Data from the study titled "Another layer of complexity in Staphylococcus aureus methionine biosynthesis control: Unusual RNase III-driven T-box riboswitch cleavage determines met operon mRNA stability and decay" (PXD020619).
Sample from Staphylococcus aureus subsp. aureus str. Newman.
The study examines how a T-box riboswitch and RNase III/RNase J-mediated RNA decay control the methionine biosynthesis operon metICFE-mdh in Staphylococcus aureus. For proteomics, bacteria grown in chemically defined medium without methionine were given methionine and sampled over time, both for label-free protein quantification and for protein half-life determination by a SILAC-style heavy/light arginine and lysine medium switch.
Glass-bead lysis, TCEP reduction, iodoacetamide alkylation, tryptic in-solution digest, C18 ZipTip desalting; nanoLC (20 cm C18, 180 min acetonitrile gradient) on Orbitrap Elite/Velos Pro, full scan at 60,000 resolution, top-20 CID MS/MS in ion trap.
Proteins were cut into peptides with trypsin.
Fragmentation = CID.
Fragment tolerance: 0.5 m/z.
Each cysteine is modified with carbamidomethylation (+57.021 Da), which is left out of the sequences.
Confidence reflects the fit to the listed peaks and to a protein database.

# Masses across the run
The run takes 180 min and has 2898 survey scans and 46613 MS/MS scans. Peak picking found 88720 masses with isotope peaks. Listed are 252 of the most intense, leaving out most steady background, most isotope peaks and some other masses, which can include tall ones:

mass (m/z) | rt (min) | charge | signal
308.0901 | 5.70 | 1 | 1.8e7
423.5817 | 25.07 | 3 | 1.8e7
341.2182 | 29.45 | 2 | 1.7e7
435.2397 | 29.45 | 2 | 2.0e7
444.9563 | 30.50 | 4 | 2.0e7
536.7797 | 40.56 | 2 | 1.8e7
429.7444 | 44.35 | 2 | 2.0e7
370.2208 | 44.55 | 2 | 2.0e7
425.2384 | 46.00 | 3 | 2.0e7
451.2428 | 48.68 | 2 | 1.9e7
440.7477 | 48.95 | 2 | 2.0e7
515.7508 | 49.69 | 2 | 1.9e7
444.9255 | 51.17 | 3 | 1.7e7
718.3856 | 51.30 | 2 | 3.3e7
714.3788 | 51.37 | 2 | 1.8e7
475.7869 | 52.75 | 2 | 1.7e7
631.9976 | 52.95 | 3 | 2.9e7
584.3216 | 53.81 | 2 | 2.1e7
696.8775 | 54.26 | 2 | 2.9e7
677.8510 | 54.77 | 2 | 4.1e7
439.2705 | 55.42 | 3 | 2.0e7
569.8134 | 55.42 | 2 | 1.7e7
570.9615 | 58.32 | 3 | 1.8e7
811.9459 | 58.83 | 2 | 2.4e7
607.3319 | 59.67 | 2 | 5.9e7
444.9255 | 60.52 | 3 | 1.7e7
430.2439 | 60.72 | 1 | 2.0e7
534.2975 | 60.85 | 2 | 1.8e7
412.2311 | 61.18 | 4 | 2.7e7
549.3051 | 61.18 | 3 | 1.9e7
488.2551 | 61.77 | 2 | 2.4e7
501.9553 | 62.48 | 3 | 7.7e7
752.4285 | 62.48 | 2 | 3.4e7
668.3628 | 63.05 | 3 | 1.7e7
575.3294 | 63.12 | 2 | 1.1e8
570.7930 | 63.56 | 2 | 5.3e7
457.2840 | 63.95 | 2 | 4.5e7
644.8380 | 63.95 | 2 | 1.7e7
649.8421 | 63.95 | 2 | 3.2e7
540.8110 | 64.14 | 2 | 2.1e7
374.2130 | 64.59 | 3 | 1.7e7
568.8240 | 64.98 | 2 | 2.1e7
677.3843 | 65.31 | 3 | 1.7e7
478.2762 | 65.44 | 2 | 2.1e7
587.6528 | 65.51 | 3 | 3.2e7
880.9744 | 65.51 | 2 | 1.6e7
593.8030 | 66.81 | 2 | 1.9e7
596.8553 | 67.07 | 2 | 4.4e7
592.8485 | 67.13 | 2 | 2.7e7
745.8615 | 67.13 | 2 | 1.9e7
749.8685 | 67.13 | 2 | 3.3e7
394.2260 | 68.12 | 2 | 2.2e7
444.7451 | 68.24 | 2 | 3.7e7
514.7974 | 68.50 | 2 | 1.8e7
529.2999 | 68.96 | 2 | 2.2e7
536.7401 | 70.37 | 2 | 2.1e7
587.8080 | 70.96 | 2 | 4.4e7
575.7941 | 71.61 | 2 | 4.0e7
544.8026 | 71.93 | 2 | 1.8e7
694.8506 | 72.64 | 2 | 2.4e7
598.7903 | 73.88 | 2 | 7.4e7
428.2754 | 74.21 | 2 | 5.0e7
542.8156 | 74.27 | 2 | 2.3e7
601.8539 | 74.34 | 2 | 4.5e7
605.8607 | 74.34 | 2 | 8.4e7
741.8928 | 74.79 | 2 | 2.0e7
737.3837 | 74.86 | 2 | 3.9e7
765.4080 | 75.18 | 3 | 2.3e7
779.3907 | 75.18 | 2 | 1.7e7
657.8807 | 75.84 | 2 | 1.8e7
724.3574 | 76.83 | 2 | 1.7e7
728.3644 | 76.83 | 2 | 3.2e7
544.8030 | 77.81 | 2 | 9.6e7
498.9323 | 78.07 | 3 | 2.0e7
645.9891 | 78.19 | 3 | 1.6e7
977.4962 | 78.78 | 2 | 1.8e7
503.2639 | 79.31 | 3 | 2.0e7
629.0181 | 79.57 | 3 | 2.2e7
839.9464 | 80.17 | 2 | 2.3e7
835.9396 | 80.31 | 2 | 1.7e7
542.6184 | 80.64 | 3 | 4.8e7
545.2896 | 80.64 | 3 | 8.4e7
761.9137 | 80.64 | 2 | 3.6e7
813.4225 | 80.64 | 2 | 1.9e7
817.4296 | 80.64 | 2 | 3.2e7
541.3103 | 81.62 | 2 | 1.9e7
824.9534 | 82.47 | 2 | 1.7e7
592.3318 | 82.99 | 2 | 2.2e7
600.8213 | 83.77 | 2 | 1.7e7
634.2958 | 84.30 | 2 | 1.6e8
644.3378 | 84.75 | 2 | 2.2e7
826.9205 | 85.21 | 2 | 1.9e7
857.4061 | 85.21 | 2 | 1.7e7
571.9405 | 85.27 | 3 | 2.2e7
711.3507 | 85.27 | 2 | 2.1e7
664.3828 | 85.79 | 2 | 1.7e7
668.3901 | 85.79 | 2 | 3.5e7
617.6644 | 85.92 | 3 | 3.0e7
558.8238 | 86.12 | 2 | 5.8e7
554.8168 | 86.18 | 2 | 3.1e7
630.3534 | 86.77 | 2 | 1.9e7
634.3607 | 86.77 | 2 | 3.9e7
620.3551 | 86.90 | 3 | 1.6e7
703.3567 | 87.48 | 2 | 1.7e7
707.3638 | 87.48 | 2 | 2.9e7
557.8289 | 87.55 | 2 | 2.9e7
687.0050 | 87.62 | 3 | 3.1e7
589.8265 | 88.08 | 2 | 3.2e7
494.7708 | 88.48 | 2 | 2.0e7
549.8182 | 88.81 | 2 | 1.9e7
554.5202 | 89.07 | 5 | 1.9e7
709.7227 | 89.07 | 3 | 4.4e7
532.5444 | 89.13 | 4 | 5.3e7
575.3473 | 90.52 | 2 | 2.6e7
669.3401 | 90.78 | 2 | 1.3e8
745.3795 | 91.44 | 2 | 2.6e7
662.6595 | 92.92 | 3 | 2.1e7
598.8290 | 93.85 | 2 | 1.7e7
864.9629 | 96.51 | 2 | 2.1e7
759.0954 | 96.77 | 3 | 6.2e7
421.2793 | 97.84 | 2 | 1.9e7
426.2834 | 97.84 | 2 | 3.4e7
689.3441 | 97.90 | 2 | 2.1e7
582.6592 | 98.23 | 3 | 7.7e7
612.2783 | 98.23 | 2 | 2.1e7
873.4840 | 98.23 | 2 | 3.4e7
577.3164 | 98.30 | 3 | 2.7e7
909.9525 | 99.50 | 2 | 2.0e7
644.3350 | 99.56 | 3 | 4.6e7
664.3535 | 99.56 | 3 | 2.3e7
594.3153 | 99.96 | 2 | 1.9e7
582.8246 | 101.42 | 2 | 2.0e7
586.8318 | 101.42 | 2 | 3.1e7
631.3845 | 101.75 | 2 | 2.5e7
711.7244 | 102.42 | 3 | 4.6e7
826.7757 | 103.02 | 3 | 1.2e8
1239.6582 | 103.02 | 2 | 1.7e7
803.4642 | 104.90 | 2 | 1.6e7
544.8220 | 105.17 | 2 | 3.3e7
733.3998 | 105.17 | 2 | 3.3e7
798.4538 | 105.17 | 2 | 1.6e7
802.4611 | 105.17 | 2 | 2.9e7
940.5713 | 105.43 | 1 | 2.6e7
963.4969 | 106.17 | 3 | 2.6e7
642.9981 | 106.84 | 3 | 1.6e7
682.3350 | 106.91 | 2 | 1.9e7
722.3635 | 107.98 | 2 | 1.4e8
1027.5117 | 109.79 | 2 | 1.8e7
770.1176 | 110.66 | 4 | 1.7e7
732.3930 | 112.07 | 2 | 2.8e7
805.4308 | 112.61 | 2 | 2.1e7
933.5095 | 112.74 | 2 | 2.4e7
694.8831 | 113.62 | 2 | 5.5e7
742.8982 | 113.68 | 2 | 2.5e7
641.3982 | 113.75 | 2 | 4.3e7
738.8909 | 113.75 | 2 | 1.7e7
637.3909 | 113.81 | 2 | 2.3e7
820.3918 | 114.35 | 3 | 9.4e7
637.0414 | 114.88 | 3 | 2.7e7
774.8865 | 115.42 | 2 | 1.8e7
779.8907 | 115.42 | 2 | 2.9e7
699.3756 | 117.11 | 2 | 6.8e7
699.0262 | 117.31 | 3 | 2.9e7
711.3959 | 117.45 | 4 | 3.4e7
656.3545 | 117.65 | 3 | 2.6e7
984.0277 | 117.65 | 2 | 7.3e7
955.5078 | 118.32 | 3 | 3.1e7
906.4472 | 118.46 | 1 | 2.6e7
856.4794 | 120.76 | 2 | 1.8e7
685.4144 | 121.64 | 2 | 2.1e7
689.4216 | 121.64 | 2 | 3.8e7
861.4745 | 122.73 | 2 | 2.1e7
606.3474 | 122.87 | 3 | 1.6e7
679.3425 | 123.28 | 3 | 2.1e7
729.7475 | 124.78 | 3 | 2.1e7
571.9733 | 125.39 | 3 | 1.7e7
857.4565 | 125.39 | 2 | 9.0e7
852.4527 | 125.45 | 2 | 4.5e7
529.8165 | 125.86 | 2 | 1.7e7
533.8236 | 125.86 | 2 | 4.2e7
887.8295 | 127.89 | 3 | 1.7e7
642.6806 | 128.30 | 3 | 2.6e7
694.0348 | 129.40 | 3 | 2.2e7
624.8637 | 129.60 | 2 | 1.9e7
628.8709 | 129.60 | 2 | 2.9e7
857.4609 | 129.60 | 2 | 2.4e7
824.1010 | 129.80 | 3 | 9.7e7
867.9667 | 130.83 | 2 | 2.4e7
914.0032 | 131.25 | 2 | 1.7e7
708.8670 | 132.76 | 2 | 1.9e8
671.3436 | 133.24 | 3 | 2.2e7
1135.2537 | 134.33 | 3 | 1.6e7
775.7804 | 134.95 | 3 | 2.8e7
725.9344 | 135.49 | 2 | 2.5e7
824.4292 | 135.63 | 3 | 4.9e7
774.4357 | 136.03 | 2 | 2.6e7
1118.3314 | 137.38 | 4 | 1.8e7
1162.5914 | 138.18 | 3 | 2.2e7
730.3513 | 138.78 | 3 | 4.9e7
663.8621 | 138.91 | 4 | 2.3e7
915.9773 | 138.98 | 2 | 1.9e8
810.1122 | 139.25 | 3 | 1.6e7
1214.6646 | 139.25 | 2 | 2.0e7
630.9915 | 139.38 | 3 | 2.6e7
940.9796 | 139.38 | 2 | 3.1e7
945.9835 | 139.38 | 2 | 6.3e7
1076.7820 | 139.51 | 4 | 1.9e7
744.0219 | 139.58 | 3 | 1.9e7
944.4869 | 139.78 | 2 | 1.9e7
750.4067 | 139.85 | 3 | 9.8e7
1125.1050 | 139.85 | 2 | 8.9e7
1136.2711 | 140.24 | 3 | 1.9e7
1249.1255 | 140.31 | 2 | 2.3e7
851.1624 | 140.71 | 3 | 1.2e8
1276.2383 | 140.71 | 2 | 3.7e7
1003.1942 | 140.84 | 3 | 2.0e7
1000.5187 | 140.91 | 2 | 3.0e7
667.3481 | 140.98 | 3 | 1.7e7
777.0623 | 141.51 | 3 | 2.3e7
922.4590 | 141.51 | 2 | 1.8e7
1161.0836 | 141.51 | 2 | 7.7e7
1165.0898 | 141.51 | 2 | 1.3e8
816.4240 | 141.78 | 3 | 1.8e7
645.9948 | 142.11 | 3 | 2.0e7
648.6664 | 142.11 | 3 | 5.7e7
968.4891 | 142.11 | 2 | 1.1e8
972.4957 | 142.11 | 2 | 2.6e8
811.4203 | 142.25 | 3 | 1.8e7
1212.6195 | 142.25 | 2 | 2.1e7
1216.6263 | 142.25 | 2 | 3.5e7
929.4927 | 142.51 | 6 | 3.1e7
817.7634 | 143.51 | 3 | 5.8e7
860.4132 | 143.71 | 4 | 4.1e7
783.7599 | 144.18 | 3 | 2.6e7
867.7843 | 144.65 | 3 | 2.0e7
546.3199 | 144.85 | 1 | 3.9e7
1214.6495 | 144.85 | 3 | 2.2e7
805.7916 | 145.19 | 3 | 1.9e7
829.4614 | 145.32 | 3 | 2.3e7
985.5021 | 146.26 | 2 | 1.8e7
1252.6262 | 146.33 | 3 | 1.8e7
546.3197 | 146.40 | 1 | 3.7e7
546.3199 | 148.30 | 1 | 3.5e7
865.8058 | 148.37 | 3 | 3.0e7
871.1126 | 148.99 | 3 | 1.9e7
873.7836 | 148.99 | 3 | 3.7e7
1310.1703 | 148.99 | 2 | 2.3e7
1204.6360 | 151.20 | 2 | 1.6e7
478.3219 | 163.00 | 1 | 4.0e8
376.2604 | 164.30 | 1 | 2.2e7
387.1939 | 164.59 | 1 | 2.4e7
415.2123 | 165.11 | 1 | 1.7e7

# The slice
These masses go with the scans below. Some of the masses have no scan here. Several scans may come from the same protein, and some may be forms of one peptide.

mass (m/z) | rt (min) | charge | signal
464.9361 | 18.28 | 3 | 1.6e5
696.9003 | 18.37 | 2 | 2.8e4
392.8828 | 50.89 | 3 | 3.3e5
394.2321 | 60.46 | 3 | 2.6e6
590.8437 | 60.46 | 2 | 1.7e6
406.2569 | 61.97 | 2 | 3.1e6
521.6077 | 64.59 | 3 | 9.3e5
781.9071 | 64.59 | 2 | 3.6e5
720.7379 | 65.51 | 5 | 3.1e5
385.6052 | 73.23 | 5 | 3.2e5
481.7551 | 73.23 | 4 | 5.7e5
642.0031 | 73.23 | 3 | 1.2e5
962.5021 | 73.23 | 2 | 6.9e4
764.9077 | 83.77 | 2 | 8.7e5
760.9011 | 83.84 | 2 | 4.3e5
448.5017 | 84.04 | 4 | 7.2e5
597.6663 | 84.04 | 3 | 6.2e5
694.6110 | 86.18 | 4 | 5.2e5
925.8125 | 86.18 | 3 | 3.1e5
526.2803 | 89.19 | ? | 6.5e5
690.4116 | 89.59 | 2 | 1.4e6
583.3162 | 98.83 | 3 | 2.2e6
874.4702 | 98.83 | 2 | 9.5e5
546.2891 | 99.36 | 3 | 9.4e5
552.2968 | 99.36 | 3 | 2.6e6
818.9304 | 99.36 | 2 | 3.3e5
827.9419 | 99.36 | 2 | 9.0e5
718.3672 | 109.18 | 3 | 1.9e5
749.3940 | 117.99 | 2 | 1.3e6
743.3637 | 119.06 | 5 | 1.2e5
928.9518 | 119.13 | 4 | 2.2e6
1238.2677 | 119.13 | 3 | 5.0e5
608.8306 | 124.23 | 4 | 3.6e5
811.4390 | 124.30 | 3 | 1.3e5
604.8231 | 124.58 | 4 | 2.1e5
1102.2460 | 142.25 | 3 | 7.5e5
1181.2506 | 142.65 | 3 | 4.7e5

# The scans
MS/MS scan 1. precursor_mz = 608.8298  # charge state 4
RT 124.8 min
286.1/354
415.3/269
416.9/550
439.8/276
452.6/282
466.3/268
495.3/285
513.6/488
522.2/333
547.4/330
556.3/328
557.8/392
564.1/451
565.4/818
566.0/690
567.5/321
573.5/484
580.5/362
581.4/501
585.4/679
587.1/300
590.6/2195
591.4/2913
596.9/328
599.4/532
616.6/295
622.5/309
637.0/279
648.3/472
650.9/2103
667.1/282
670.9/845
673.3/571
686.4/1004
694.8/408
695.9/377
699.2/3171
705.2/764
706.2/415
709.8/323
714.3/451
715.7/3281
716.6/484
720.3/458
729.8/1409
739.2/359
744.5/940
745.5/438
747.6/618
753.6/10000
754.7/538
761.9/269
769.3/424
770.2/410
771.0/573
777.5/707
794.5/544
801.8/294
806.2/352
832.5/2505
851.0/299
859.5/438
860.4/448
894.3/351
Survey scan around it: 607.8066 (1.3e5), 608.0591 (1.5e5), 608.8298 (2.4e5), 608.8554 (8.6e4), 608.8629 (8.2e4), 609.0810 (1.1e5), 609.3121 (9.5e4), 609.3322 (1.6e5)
Peptide call: MGILGIEMESAGLYLNAIHAGK[+8.0142]K[+8.0142]
Reliability: 90%
From: Purine nucleoside phosphorylase DeoD-type (deoD, A0A0H3K9T7)
Peaks accounted for: 556.3 y5 | 650.9 y12 2+ | 729.8 y14 2+ | 585.4 b6 | 714.3 b7 | 686.4 y13 2+ or a7

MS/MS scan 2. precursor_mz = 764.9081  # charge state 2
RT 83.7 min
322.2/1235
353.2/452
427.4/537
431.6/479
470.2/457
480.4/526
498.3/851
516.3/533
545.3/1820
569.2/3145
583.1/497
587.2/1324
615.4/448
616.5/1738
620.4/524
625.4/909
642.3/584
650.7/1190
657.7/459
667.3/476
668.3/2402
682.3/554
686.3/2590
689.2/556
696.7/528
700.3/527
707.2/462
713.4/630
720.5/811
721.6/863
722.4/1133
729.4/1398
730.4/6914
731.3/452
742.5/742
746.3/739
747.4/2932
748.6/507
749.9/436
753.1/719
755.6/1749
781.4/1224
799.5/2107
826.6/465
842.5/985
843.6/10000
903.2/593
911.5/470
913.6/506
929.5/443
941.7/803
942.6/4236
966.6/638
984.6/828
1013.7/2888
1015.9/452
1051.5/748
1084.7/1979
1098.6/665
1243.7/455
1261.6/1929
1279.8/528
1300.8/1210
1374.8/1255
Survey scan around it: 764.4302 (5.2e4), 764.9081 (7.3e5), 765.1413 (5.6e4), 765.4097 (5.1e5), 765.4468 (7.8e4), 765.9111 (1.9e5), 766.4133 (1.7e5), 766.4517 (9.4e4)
Peptide call: EVSEAAVLNANYIK[+8.0142]
Reliability: 99%
From: Probable glycine dehydrogenase (decarboxylating) subunit 2 (gcvPB, A6QH79)
Peaks accounted for: 545.3 y4 | 616.5 y5 | 730.4 y6 | 843.6 y7 | 942.6 y8 | 1013.7 y9 | 1084.7 y10 | 1300.8 y12 | 516.3 b5 | 587.2 b6 | 686.3 b7 | 799.5 b8 | 913.6 b9 | 984.6 b10 | 1098.6 b11 | 1261.6 b12 | 1374.8 b13 | 713.4 y6-NH3 | 826.6 y7-NH3 | 427.4 b4-H2O | 498.3 b5-H2O | 569.2 b6-H2O | 668.3 b7-H2O | 781.4 b8-H2O | 966.6 b10-H2O | 1243.7 b12-H2O | 731.3 y6 isotope

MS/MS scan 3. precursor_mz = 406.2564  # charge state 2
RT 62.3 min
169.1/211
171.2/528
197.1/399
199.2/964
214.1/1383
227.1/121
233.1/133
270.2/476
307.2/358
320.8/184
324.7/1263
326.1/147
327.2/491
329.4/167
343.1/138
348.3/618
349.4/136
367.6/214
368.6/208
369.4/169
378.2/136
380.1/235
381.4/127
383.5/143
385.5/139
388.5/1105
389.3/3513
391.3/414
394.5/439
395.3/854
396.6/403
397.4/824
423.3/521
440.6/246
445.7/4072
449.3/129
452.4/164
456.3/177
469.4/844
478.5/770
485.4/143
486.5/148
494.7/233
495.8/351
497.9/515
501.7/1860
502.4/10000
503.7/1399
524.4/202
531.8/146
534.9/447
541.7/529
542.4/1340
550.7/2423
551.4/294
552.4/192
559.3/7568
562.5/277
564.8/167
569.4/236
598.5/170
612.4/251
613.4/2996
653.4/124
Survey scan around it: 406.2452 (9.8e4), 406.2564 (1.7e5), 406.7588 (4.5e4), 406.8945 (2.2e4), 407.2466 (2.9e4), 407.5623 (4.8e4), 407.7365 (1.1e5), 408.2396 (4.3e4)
Peptide call: VVAPFIR[+10.0083]
Reliability: 80%
From: S-ribosylhomocysteine lyase (luxS, A6QIX8), if the peptide is right
Peaks accounted for: 542.4 y4 | 613.4 y5 | 307.2 y5 2+ | 199.2 b2 | 270.2 b3 | 524.4 y4-H2O | 171.2 a2 | 397.4 precursor-H2O 2+

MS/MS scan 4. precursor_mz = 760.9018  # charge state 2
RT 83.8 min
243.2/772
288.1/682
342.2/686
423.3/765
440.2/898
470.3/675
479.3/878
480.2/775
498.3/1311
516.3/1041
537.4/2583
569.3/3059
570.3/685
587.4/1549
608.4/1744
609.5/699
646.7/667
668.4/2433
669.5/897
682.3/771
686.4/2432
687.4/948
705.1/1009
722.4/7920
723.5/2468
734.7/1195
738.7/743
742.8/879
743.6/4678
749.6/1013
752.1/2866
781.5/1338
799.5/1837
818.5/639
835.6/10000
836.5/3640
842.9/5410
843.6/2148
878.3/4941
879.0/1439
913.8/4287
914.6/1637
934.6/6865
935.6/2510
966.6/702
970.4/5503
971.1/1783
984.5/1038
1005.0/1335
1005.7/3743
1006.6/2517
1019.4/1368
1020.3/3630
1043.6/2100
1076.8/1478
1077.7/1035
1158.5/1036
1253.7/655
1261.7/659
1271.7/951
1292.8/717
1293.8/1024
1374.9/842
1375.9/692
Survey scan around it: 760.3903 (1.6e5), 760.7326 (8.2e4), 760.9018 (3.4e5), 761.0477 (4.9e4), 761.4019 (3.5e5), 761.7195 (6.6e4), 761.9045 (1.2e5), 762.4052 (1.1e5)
Against scan 2, this peptide measures about 8.01 Da lighter. Shared peaks include scan 2's b5, b6, b7, b8, b10 and b12. Shifted by that mass: scan 2's y4 to 537.4, y5 to 608.4, y6 to 722.4, y7 to 835.6, y8 to 934.6.
Peptide call: EVSEAAVLNANYIK
Reliability: 99%
From: Probable glycine dehydrogenase (decarboxylating) subunit 2 (gcvPB, A6QH79)
Peaks accounted for: 423.3 y3 | 537.4 y4 | 608.4 y5 | 722.4 y6 | 835.6 y7 | 934.6 y8 | 1005.7 y9 | 1076.8 y10 | 1292.8 y12 | 516.3 b5 | 587.4 b6 | 686.4 b7 | 799.5 b8 | 984.5 b10 | 1261.7 b12 | 243.2 y2-NH3 | 818.5 y7-NH3 | 498.3 b5-H2O | 569.3 b6-H2O | 668.4 b7-H2O | 781.5 b8-H2O | 966.6 b10-H2O | 288.1 a3 | 1374.9 b13 or y13-NH3 | 752.1 precursor-H2O 2+ | 609.5 y5 isotope | 669.5 b7-H2O isotope | 687.4 b7 isotope | 723.5 y6 isotope | 836.5 y7 isotope | 935.6 y8 isotope | 1006.6 y9 isotope | 1077.7 y10 isotope

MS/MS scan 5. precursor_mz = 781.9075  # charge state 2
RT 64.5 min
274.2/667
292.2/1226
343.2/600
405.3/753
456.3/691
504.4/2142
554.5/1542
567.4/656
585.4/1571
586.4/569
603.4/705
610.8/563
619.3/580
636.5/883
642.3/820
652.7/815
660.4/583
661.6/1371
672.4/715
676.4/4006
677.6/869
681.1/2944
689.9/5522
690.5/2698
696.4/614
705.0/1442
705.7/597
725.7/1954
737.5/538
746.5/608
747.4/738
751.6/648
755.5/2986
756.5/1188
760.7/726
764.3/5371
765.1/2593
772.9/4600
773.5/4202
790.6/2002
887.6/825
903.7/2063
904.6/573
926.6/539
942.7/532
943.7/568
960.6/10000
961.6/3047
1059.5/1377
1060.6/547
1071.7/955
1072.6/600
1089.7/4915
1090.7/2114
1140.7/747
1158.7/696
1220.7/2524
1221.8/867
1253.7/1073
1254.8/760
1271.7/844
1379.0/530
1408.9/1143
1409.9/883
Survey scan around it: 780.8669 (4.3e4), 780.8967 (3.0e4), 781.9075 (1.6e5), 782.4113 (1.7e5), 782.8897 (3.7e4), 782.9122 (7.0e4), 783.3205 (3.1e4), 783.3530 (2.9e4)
Peptide call: LAGTMEGLNGDVIHK[+8.0142]
Reliability: 99%
From: S-ribosylhomocysteine lyase (luxS, A6QIX8)
Peaks accounted for: 292.2 y2 | 405.3 y3 | 504.4 y4 | 619.3 y5 | 676.4 y6 | 790.6 y7 | 903.7 y8 | 960.6 y9 | 1089.7 y10 | 1220.7 y11 | 610.8 y11 2+ | 661.6 y12 2+ | 689.9 y13 2+ | 725.7 y14 2+ | 343.2 b4 | 603.4 b6 | 660.4 b7 | 887.6 b9 | 1059.5 b11 | 1158.7 b12 | 1271.7 b13 | 705.0 b14 2+ | 274.2 y2-H2O | 942.7 y9-H2O | 943.7 y9-NH3 | 1071.7 y10-H2O | 681.1 y13-H2O 2+ | 456.3 b5-H2O | 585.4 b6-H2O | 642.3 b7-H2O | 755.5 b8-H2O | 926.6 b10-H2O | 1140.7 b12-H2O | 1253.7 b13-H2O | 772.9 precursor-H2O 2+ | 586.4 b6-H2O isotope | 756.5 b8-H2O isotope | 904.6 y8 isotope | 961.6 y9 isotope | 1060.6 b11 isotope | 1090.7 y10 isotope | 1221.8 y11 isotope

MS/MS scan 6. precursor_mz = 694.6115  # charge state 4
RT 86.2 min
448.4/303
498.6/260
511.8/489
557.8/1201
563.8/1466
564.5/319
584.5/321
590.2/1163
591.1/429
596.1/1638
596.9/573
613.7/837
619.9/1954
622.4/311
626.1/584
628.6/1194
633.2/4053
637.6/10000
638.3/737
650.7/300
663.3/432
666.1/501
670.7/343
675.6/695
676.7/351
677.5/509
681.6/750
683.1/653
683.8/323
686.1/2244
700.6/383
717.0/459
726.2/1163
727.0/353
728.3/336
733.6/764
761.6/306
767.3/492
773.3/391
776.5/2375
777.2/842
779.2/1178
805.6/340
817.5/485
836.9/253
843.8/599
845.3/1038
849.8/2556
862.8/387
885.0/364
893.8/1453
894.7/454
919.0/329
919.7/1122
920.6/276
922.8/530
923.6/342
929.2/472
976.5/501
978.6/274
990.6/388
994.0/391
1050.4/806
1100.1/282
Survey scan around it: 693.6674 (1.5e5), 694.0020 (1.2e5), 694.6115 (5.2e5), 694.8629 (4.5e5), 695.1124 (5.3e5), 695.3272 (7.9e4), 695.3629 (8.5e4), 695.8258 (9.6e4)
Peptide call: NDPDK[+8.0142]VLEAPHTTVIDR[+10.0083]LDEATAAR[+10.0083]
Reliability: 99%
From: Probable glycine dehydrogenase (decarboxylating) subunit 2 (gcvPB, A6QH79)
Peaks accounted for: 628.6 y6 | 675.6 y12 2+ | 726.2 y13 2+ | 776.5 y14 2+ | 845.3 y15 2+ | 563.8 y15 3+ | 893.8 y16 2+ | 596.1 y16 3+ | 619.9 y17 3+ | 1050.4 y19 2+ | 779.2 y21 3+ | 849.8 y23 3+ | 990.6 b9

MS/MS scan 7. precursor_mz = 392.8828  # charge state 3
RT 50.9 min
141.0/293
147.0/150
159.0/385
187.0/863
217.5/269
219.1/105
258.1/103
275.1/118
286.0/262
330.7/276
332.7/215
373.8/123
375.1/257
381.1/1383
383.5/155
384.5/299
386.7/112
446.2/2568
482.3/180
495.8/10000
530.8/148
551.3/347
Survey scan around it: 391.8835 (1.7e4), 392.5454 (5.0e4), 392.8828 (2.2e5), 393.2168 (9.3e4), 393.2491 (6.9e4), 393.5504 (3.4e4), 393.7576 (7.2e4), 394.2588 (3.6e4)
Peptide call: GEVNIDDLK[+8.0142]R[+10.0083]
Reliability: 99%
From: Probable glycine dehydrogenase (decarboxylating) subunit 2 (gcvPB, A6QH79)
Peaks accounted for: 332.7 y5 2+ | 446.2 y7 2+ | 495.8 y8 2+ | 187.0 b2 | 286.0 b3 | 381.1 y6-NH3 2+ | 551.3 y9-H2O 2+ | 159.0 a2

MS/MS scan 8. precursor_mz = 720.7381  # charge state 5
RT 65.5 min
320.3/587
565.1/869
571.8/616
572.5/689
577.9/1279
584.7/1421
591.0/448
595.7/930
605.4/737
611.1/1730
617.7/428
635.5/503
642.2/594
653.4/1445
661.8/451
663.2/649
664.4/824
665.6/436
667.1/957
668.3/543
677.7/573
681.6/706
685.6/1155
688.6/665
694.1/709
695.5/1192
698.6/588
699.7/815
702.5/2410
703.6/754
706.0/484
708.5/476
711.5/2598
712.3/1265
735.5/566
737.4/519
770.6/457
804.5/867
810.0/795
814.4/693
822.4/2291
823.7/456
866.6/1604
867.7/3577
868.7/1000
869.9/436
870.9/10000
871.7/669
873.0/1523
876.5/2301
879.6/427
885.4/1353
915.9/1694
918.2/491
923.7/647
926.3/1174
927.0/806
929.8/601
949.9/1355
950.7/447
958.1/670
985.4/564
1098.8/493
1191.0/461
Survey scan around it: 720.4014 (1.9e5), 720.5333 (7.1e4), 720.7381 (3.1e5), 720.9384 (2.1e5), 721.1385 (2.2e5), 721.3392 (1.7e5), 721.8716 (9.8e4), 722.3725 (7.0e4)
Peptide call: AYHENNGEGHR[+10.0083]DEVIVPDSAHGTNPASASFAGFK[+8.0142]
Reliability: 90%
From: Probable glycine dehydrogenase (decarboxylating) subunit 2 (gcvPB, A6QH79)
Peaks accounted for: 664.4 y6 | 735.5 y7 | 822.4 y8 | 885.4 y18 2+ | 810.0 b14 2+ | 866.6 b15 2+ | 915.9 b16 2+ | 870.9 b24 3+ | 804.5 y8-H2O | 876.5 y9-NH3 or y18-H2O 2+ | 665.6 y6 isotope

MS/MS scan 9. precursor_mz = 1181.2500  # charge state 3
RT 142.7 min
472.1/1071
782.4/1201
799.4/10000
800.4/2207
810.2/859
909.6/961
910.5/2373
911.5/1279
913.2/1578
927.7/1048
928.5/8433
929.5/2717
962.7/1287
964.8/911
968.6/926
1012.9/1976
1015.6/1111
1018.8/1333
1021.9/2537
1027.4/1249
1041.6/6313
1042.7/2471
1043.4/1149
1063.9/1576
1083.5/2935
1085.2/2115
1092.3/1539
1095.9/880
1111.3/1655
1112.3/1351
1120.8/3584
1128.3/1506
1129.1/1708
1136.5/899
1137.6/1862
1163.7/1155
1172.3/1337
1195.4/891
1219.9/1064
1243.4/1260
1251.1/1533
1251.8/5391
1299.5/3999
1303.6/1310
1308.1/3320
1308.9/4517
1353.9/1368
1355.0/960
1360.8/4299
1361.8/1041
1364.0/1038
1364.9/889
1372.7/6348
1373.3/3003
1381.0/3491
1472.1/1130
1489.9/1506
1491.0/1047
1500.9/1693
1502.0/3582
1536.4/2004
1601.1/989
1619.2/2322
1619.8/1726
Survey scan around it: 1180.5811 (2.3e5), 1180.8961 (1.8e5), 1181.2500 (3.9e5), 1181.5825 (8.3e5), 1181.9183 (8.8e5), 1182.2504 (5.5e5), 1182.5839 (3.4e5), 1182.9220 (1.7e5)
Peptide call: LLDFGVHPPTIYFPLNVEEGMMIEPTETESK[+8.0142]
Reliability: 90%
From: Probable glycine dehydrogenase (decarboxylating) subunit 2 (gcvPB, A6QH79)
Peaks accounted for: 799.4 y7 | 928.5 y8 | 1041.6 y9 | 1303.6 y11 | 1360.8 y12 | 1381.0 y24 2+ | 1601.1 y28 2+ | 1353.9 b12 | 1500.9 b13 | 913.2 b16 2+ | 962.7 b17 2+ | 1027.4 b18 2+ | 1251.1 b22 2+ | 1308.1 b23 2+ | 910.5 y8-H2O | 1111.3 b20-H2O 2+ | 782.4 b7 or y7-NH3 | 1489.9 y26-H2O 2+ or y13 | 800.4 y7 isotope | 929.5 y8 isotope | 1042.7 y9 isotope | 1355.0 b12 isotope | 1361.8 y12 isotope

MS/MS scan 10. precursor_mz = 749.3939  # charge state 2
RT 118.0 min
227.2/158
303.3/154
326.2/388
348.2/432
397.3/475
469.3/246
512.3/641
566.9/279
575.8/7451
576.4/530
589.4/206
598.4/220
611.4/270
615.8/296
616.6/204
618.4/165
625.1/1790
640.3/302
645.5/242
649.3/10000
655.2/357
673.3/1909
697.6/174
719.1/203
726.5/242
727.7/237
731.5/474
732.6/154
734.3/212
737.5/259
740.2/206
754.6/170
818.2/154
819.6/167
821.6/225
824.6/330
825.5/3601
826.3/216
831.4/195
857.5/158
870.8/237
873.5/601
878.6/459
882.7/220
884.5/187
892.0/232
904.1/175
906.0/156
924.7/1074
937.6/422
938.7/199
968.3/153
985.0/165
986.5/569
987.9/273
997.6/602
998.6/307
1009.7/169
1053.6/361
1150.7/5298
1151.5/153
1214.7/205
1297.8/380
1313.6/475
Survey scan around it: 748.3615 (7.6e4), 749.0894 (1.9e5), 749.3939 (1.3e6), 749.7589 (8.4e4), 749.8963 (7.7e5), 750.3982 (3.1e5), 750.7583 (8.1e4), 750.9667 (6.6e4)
Peptide call: AEFPEVAELDLVR[+10.0083]
Reliability: 99%
From: Probable glycine dehydrogenase (decarboxylating) subunit 2 (gcvPB, A6QH79)
Peaks accounted for: 397.3 y3 | 512.3 y4 | 825.5 y7 | 924.7 y8 | 1053.6 y9 | 1150.7 y10 | 575.8 y10 2+ | 1297.8 y11 | 649.3 y11 2+ | 348.2 b3 | 673.3 b6 | 873.5 b8 | 986.5 b9 | 1214.7 b11 | 1313.6 b12 | 737.5 y6-NH3 | 1151.5 y10 isotope

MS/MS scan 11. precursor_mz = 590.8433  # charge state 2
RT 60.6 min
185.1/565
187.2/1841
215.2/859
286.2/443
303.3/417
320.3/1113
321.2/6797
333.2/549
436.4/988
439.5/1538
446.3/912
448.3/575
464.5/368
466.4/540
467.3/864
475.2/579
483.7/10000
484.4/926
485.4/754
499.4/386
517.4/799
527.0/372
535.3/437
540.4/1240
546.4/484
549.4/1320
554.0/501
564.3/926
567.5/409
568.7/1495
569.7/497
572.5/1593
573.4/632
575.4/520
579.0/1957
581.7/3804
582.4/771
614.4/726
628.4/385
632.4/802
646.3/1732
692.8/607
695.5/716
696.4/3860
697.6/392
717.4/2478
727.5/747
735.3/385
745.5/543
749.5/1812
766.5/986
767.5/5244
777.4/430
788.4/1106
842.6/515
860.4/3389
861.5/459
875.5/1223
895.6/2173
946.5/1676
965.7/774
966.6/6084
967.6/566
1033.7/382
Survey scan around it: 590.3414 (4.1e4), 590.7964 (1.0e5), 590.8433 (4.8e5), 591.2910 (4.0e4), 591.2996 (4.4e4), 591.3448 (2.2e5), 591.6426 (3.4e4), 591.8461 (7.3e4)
Peptide call: TIAQAFLDK[+8.0142]R[+10.0083]
Reliability: 99%
From: S-ribosylhomocysteine lyase (luxS, A6QIX8)
Peaks accounted for: 185.1 y1 | 321.2 y2 | 436.4 y3 | 549.4 y4 | 696.4 y5 | 767.5 y6 | 895.6 y7 | 448.3 y7 2+ | 966.6 y8 | 483.7 y8 2+ | 540.4 y9 2+ | 215.2 b2 | 286.2 b3 | 632.4 b6 | 745.5 b7 | 860.4 b8 | 303.3 y2-H2O | 749.5 y6-H2O | 467.3 b5-H2O | 614.4 b6-H2O | 727.5 b7-H2O | 842.6 b8-H2O | 187.2 a2 | 717.4 a7 | 581.7 precursor-H2O 2+ | 697.6 y5 isotope | 861.5 b8 isotope | 967.6 y8 isotope

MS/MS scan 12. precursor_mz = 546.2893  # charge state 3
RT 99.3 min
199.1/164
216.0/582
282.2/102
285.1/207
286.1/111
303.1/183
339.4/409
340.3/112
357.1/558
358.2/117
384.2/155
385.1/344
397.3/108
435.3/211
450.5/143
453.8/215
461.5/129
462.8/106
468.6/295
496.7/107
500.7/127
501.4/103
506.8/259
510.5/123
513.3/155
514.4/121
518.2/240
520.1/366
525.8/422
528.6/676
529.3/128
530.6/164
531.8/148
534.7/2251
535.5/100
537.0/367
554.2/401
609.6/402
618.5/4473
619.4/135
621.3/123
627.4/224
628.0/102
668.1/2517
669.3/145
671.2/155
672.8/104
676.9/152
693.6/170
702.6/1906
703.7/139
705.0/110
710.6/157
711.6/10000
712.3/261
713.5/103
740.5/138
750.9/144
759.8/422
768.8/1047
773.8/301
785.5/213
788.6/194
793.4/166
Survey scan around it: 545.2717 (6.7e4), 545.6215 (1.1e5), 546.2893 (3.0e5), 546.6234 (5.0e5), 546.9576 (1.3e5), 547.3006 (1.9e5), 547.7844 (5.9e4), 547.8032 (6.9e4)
Peptide call: TNSVESLLDDKFIR
Reliability: 99%
From: Probable glycine dehydrogenase (decarboxylating) subunit 2 (gcvPB, A6QH79)
Peaks accounted for: 435.3 y3 | 453.8 y7 2+ | 554.2 y9 2+ | 618.5 y10 2+ | 668.1 y11 2+ | 711.6 y12 2+ | 768.8 y13 2+ | 216.0 b2 | 702.6 y12-H2O 2+ | 285.1 b3-H2O | 385.1 b4-NH3 | 357.1 b7-H2O 2+

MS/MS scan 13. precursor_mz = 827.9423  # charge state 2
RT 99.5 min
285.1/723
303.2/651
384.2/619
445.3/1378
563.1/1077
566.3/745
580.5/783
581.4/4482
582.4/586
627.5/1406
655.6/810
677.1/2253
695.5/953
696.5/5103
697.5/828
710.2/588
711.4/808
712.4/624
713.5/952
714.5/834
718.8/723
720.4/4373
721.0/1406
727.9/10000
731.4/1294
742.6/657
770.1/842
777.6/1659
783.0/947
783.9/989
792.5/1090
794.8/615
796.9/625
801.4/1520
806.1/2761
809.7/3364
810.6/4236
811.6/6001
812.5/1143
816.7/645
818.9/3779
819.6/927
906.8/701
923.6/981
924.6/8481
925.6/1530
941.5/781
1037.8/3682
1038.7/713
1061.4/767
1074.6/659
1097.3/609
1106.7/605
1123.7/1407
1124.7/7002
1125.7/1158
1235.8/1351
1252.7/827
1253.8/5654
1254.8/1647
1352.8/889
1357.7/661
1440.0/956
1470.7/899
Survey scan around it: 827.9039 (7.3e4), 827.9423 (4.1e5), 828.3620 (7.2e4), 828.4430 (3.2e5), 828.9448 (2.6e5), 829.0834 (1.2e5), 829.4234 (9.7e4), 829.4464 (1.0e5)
Compared with scan 12, this peptide measures about 18.02 Da heavier. Moved by the same mass, divided by the ion's charge: scan 12's y9 2+ to 563.1, y10 2+ to 627.5, y11 2+ to 677.1, y12 2+ to 720.4, y13 2+ to 777.6.
Peptide call: TNSVESLLDDK[+8.0142]FIR[+10.0083]
Reliability: 99%
From: Probable glycine dehydrogenase (decarboxylating) subunit 2 (gcvPB, A6QH79)
Peaks accounted for: 445.3 y3 | 581.4 y4 | 696.5 y5 | 811.6 y6 | 924.6 y7 | 1037.8 y8 | 1124.7 y9 | 563.1 y9 2+ | 1253.8 y10 | 627.5 y10 2+ | 1352.8 y11 | 677.1 y11 2+ | 1440.0 y12 | 720.4 y12 2+ | 777.6 y13 2+ | 303.2 b3 | 731.4 b7 | 1074.6 b10 | 1357.7 b12 | 1470.7 b13 | 906.8 y7-H2O | 1106.7 y9-H2O | 1235.8 y10-H2O | 285.1 b3-H2O | 384.2 b4-H2O | 713.5 b7-H2O | 941.5 b9-H2O | 818.9 precursor-H2O 2+ | 582.4 y4 isotope | 697.5 y5 isotope | 812.5 y6 isotope | 925.6 y7 isotope | 1038.7 y8 isotope | 1125.7 y9 isotope | 1254.8 y10 isotope

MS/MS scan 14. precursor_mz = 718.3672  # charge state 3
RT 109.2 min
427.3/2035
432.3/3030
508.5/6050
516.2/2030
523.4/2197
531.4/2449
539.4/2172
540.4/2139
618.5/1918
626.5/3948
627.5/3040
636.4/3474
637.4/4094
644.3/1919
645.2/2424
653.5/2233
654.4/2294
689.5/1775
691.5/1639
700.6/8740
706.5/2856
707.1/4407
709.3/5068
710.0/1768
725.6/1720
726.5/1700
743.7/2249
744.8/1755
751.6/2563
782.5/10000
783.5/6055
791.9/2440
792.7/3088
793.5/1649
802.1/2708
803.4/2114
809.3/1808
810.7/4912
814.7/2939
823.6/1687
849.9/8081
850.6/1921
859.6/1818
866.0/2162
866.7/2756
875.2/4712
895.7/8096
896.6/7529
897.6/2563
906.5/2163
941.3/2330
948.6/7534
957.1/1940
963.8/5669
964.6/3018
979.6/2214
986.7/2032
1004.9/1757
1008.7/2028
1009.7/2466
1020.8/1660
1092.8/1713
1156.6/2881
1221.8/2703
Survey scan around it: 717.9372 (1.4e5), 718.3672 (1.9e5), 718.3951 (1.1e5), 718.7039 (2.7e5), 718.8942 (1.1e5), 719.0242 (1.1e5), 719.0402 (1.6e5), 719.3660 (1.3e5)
Peptide call: EQFEFEK[+8.0142]VEIDNEPLIR[+10.0083]
Reliability: 99%
From: Uncharacterized protein (NWMN_0641, A0A0H3KEX5)
Peaks accounted for: 508.5 y4 | 637.4 y5 | 751.6 y6 | 866.7 y7 | 979.6 y8 | 810.7 y13 2+ | 875.2 y14 2+ | 948.6 y15 2+ | 523.4 b8 2+ | 644.3 b10 2+ | 823.6 b13 2+ | 814.7 b13-H2O 2+

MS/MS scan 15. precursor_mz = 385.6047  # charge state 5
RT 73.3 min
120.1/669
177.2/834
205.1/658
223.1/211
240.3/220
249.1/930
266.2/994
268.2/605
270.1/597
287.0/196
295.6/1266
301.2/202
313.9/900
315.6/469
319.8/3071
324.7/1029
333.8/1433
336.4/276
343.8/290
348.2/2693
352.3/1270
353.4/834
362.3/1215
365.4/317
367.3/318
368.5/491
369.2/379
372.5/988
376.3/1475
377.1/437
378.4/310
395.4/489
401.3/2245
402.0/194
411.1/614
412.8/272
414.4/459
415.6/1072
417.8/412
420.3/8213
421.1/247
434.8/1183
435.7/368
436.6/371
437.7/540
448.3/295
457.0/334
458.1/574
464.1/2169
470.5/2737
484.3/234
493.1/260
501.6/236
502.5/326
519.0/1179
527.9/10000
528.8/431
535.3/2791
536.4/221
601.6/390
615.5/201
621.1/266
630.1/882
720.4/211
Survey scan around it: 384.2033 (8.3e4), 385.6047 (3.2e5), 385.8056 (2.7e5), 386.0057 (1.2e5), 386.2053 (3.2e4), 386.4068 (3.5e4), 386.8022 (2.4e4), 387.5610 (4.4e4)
Peptide call: VR[+10.0083]PGDMGFDAVHLNLHK[+8.0142]
Reliability: 99%
From: Probable glycine dehydrogenase (decarboxylating) subunit 2 (gcvPB, A6QH79)
Peaks accounted for: 434.8 y7 2+ | 470.5 y8 2+ | 527.9 y9 2+ | 352.3 y9 3+ | 401.3 y10 3+ | 630.1 y11 2+ | 464.1 y12 3+ | 266.2 b2 | 420.3 b4 | 535.3 b5 | 333.8 b6 2+ | 362.3 b7 2+ | 249.1 b2-NH3 | 120.1 imm F | 421.1 b4 isotope | 536.4 b5 isotope

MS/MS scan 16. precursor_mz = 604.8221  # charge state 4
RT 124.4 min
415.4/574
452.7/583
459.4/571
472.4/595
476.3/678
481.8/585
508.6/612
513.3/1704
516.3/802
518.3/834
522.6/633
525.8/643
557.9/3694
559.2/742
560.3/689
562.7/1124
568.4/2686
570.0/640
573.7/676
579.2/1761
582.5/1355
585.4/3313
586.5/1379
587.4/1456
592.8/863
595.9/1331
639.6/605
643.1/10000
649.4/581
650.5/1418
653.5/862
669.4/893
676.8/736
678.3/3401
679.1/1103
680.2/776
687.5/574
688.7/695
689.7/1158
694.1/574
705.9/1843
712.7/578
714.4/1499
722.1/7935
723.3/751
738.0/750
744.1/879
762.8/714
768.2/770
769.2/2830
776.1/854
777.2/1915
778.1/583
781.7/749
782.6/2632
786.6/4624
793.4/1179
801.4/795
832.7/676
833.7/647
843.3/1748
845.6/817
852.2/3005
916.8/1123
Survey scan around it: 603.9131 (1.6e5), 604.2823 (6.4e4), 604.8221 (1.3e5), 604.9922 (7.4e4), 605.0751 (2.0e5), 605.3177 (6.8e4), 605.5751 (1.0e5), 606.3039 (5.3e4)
Compared with scan 1, this peptide measures about 16.03 Da lighter. The peaks in common include scan 1's b6 and b7. Moved by the same mass, divided by the ion's charge: that scan's y12 2+ to 643.1, y14 2+ to 722.1.
Peptide call: MGILGIEMESAGLYLNAIHAGKK
Reliability: 99%
From: Purine nucleoside phosphorylase DeoD-type (deoD, A0A0H3K9T7)
Peaks accounted for: 653.5 y6 | 643.1 y12 2+ | 678.3 y13 2+ | 722.1 y14 2+ | 786.6 y15 2+ | 852.2 y16 2+ | 916.8 y17 2+ | 585.4 b6 | 714.4 b7 | 845.6 b8 | 557.9 b11-H2O 2+ or y10 2+ | 586.5 b6 isotope

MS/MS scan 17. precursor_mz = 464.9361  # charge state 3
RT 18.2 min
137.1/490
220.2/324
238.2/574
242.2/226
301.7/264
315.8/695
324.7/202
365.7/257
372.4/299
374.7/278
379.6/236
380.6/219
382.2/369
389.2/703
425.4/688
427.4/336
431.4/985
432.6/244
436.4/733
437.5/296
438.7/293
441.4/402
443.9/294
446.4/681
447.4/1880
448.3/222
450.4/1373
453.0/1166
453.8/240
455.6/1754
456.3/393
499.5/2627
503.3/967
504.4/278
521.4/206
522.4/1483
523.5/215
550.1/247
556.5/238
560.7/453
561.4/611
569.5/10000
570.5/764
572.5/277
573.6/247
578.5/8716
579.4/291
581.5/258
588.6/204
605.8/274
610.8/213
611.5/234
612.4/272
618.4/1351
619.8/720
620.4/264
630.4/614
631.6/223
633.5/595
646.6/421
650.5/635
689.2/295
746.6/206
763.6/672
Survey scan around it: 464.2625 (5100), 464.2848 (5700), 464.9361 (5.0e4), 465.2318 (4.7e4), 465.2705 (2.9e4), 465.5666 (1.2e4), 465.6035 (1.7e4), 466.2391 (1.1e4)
Peptide call: TK[+8.0142]GTPHIQPNGVK[+8.0142]
Reliability: 99%
From: Purine nucleoside phosphorylase DeoD-type (deoD, A0A0H3K9T7)
Peaks accounted for: 425.4 y4 | 522.4 y5 | 650.5 y6 | 763.6 y7 | 499.5 y9 2+ | 578.5 y11 2+ | 431.4 y12 3+ | 238.2 b2 | 630.4 b6 | 372.4 b7 2+ | 569.5 y11-H2O 2+ | 523.5 y5 isotope | 631.6 b6 isotope

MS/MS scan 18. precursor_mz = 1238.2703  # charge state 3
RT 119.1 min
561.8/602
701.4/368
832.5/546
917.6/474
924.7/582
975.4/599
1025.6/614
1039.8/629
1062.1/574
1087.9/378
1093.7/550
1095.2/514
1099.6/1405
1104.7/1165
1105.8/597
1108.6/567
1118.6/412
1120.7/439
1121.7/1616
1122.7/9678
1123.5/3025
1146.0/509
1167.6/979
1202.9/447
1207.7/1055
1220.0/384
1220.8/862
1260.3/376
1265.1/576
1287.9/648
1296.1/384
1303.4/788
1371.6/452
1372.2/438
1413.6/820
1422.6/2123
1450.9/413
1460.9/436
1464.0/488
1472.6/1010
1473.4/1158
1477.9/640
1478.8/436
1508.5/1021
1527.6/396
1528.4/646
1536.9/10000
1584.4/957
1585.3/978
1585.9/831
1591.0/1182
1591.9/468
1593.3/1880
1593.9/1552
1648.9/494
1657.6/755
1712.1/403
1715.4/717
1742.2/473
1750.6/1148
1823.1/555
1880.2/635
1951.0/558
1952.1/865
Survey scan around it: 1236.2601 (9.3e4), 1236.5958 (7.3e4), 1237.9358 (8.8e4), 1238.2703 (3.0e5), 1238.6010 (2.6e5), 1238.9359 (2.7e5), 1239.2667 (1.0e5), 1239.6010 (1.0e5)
Peptide call: NVADQIGATTHVGNVLSSDTFYNADPTFNDAWK[+8.0142]K[+8.0142]
Reliability: 99%
From: Purine nucleoside phosphorylase DeoD-type (deoD, A0A0H3K9T7)
Peaks accounted for: 924.7 y7 | 1025.6 y8 | 1122.7 y9 | 1585.9 y13 | 917.6 y15 2+ | 1062.1 y18 2+ | 1118.6 y19 2+ | 1303.4 y23 2+ | 1371.6 y24 2+ | 1472.6 y26 2+ | 1508.5 y27 2+ | 1536.9 y28 2+ | 1593.3 y29 2+ | 1657.6 y30 2+ | 1750.6 y32 2+ | 1167.6 y32 3+ | 1108.6 b11 | 1207.7 b12 | 1477.9 b15 | 1591.0 b16 | 1146.0 b22 2+ | 1296.1 b25 2+ | 1712.1 b32 2+ | 1104.7 y9-H2O | 1220.8 y10-NH3 | 1584.4 y29-H2O 2+ | 1413.6 y25-H2O 2+ or y25-NH3 2+ | 1422.6 y25 2+ or y12 | 1105.8 y9-H2O isotope | 1123.5 y9 isotope | 1478.8 b15 isotope | 1591.9 b16 isotope

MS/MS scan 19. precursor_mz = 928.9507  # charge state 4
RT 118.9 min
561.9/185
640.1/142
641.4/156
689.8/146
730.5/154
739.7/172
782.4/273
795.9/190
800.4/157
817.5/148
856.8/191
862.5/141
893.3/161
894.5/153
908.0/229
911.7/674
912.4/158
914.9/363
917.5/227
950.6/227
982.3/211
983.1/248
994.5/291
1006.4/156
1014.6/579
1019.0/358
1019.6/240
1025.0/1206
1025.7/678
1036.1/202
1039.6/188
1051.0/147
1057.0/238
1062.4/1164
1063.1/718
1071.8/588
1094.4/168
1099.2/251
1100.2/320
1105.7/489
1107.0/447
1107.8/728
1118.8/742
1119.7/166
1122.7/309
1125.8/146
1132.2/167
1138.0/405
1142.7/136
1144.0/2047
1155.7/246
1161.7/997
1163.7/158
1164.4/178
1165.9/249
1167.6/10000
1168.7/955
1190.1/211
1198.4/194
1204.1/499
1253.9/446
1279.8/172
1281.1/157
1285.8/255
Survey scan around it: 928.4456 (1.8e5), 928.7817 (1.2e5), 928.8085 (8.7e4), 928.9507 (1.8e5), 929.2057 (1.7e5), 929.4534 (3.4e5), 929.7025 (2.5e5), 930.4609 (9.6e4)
The same neutral mass as scan 18, at another charge and at about the same time. Shared peaks include that scan's y8, y9, y15 2+, y18 2+ and y19 2+.
Peptide call: NVADQIGATTHVGNVLSSDTFYNADPTFNDAWK[+8.0142]K[+8.0142]
Reliability: 90%
From: Purine nucleoside phosphorylase DeoD-type (deoD, A0A0H3K9T7)
Peaks accounted for: 1025.7 y8 | 1122.7 y9 | 917.5 y15 2+ | 1062.4 y18 2+ | 1118.8 y19 2+ | 1025.0 y28 3+ | 1144.0 y31 3+ | 1167.6 y32 3+ or y20 2+

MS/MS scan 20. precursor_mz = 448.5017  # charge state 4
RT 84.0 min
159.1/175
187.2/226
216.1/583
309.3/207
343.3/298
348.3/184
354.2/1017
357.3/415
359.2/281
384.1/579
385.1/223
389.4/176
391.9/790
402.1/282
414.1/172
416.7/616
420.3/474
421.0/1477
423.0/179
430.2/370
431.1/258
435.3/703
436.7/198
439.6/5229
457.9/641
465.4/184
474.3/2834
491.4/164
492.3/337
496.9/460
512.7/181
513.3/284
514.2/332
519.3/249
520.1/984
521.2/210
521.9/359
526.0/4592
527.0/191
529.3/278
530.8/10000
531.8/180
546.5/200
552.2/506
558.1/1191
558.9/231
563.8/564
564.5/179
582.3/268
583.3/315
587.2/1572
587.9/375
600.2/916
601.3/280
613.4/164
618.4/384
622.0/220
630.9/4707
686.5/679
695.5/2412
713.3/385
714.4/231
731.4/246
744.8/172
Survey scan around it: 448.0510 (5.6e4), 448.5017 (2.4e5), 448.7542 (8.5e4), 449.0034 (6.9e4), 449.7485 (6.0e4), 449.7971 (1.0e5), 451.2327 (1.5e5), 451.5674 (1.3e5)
Relative to scan 13, this peptide measures about 136.11 Da heavier. Recurring here: scan 13's b7. Moved by the same mass, divided by the ion's charge: scan 13's y9 2+ to 630.9 (y10 2+ here), y10 2+ to 695.5 (y11 2+ here).
Peptide call: TNSVESLLDDK[+8.0142]FIR[+10.0083]K[+8.0142]
Reliability: 99%
From: Probable glycine dehydrogenase (decarboxylating) subunit 2 (gcvPB, A6QH79)
Peaks accounted for: 474.3 y7 2+ | 530.8 y8 2+ | 354.2 y8 3+ | 587.2 y9 2+ | 630.9 y10 2+ | 421.0 y10 3+ | 695.5 y11 2+ | 526.0 y13 3+ | 216.1 b2 | 402.1 b4 | 618.4 b6 | 731.4 b7 | 520.1 y13-H2O 3+ | 558.1 y14-H2O 3+ | 513.3 b5-H2O | 600.2 b6-H2O

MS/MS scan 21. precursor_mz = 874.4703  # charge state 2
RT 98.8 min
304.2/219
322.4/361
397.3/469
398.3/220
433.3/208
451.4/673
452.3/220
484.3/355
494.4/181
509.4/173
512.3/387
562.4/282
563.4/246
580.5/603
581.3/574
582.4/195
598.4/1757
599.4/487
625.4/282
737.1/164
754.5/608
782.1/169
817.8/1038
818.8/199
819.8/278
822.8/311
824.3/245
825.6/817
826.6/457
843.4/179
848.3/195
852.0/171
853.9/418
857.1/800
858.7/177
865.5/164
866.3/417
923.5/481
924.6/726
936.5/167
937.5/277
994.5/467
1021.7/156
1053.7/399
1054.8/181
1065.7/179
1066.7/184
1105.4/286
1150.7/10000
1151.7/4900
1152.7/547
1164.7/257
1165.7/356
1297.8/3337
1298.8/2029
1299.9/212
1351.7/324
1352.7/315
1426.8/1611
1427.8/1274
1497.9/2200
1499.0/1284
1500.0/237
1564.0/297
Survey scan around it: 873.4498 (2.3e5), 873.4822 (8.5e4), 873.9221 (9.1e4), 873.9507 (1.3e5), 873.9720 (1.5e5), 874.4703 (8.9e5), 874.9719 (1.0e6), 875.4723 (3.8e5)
Compared with scan 10, this peptide measures about 250.15 Da heavier. Shared peaks include scan 10's y3, y4, y7, y8, y9, y10 and y11. Shifted by that mass: that scan's b3 to 598.4 (b5 here), b6 to 923.5 (b8 here), b12 to 1564.0 (b14 here).
Peptide call: NK[+8.0142]AEFPEVAELDLVR[+10.0083]
Reliability: 99%
From: Probable glycine dehydrogenase (decarboxylating) subunit 2 (gcvPB, A6QH79)
Peaks accounted for: 397.3 y3 | 512.3 y4 | 625.4 y5 | 754.5 y6 | 825.6 y7 | 924.6 y8 | 1053.7 y9 | 1150.7 y10 | 1297.8 y11 | 1426.8 y12 | 1497.9 y13 | 817.8 y14 2+ | 322.4 b3 | 451.4 b4 | 598.4 b5 | 923.5 b8 | 994.5 b9 | 562.4 b10 2+ | 1351.7 b12 | 1564.0 b14 | 494.4 y4-H2O | 304.2 b3-H2O | 433.3 b4-H2O | 580.5 b5-H2O | 452.3 b4 isotope | 599.4 b5 isotope | 826.6 y7 isotope | 1054.8 y9 isotope | 1151.7 y10 isotope | 1298.8 y11 isotope | 1352.7 b12 isotope | 1427.8 y12 isotope | 1499.0 y13 isotope

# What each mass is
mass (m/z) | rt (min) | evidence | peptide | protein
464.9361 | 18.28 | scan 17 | TK[+8.0142]GTPHIQPNGVK[+8.0142] | deoD
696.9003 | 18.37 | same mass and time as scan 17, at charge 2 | TK[+8.0142]GTPHIQPNGVK[+8.0142] | deoD
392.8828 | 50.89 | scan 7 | GEVNIDDLK[+8.0142]R[+10.0083] | gcvPB
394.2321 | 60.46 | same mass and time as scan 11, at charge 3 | TIAQAFLDK[+8.0142]R[+10.0083] | luxS
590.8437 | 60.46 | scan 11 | TIAQAFLDK[+8.0142]R[+10.0083] | luxS
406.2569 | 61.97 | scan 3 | VVAPFIR[+10.0083] (uncertain) | luxS, if the peptide is right
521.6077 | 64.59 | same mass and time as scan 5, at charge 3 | LAGTMEGLNGDVIHK[+8.0142] | luxS
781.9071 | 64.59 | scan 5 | LAGTMEGLNGDVIHK[+8.0142] | luxS
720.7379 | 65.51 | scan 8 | AYHENNGEGHR[+10.0083]DEVIVPDSAHGTNPASASFAGFK[+8.0142] | gcvPB
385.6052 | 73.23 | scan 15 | VR[+10.0083]PGDMGFDAVHLNLHK[+8.0142] | gcvPB
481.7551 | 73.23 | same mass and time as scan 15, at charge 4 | VR[+10.0083]PGDMGFDAVHLNLHK[+8.0142] | gcvPB
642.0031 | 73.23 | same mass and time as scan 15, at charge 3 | VR[+10.0083]PGDMGFDAVHLNLHK[+8.0142] | gcvPB
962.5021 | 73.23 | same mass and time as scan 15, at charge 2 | VR[+10.0083]PGDMGFDAVHLNLHK[+8.0142] | gcvPB
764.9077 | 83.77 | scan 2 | EVSEAAVLNANYIK[+8.0142] | gcvPB
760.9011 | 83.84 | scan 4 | EVSEAAVLNANYIK | gcvPB
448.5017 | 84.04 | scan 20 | TNSVESLLDDK[+8.0142]FIR[+10.0083]K[+8.0142] | gcvPB
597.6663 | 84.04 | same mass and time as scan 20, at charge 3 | TNSVESLLDDK[+8.0142]FIR[+10.0083]K[+8.0142] | gcvPB
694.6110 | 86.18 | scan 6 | NDPDK[+8.0142]VLEAPHTTVIDR[+10.0083]LDEATAAR[+10.0083] | gcvPB
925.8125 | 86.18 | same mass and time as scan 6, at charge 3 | NDPDK[+8.0142]VLEAPHTTVIDR[+10.0083]LDEATAAR[+10.0083] | gcvPB
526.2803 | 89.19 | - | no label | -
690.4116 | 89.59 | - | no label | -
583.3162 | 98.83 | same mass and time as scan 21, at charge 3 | NK[+8.0142]AEFPEVAELDLVR[+10.0083] | gcvPB
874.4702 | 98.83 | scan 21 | NK[+8.0142]AEFPEVAELDLVR[+10.0083] | gcvPB
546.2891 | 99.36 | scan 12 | TNSVESLLDDKFIR | gcvPB
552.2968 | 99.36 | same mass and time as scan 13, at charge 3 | TNSVESLLDDK[+8.0142]FIR[+10.0083] | gcvPB
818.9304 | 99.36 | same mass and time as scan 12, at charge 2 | TNSVESLLDDKFIR | gcvPB
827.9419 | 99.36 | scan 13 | TNSVESLLDDK[+8.0142]FIR[+10.0083] | gcvPB
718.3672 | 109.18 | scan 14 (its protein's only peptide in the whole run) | EQFEFEK[+8.0142]VEIDNEPLIR[+10.0083] | Uncharacterized protein (A0A0H3KEX5) (rests on one peptide)
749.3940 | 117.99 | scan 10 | AEFPEVAELDLVR[+10.0083] | gcvPB
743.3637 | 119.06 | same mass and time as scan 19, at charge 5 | NVADQIGATTHVGNVLSSDTFYNADPTFNDAWK[+8.0142]K[+8.0142] | deoD
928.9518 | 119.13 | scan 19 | NVADQIGATTHVGNVLSSDTFYNADPTFNDAWK[+8.0142]K[+8.0142] | deoD
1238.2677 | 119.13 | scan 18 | NVADQIGATTHVGNVLSSDTFYNADPTFNDAWK[+8.0142]K[+8.0142] | deoD
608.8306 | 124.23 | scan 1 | MGILGIEMESAGLYLNAIHAGK[+8.0142]K[+8.0142] | deoD
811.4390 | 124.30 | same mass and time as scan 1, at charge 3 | MGILGIEMESAGLYLNAIHAGK[+8.0142]K[+8.0142] | deoD
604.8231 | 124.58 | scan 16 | MGILGIEMESAGLYLNAIHAGKK | deoD
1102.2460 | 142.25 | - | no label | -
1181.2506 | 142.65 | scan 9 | LLDFGVHPPTIYFPLNVEEGMMIEPTETESK[+8.0142] | gcvPB

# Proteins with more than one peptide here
- Scans 1, 16, 17, 18 and 19: 3 peptides of Purine nucleoside phosphorylase DeoD-type (deoD, A0A0H3K9T7). These scans cover residues 2-14 and 142-198 of its 236 residues.
- Scans 2, 4, 6, 7, 8, 9, 10, 12, 13, 15, 20 and 21: 10 peptides of Probable glycine dehydrogenase (decarboxylating) subunit 2 (gcvPB, A6QH79). These scans cover residues 29-58, 153-186, 196-205, 257-273, 351-364, 404-434 and 453-477 of its 490 residues.
- Scans 5 and 11: 2 peptides of S-ribosylhomocysteine lyase (luxS, A6QIX8). These scans cover residues 23-37 and 136-145 of its 156 residues. Scan 3 may belong here too.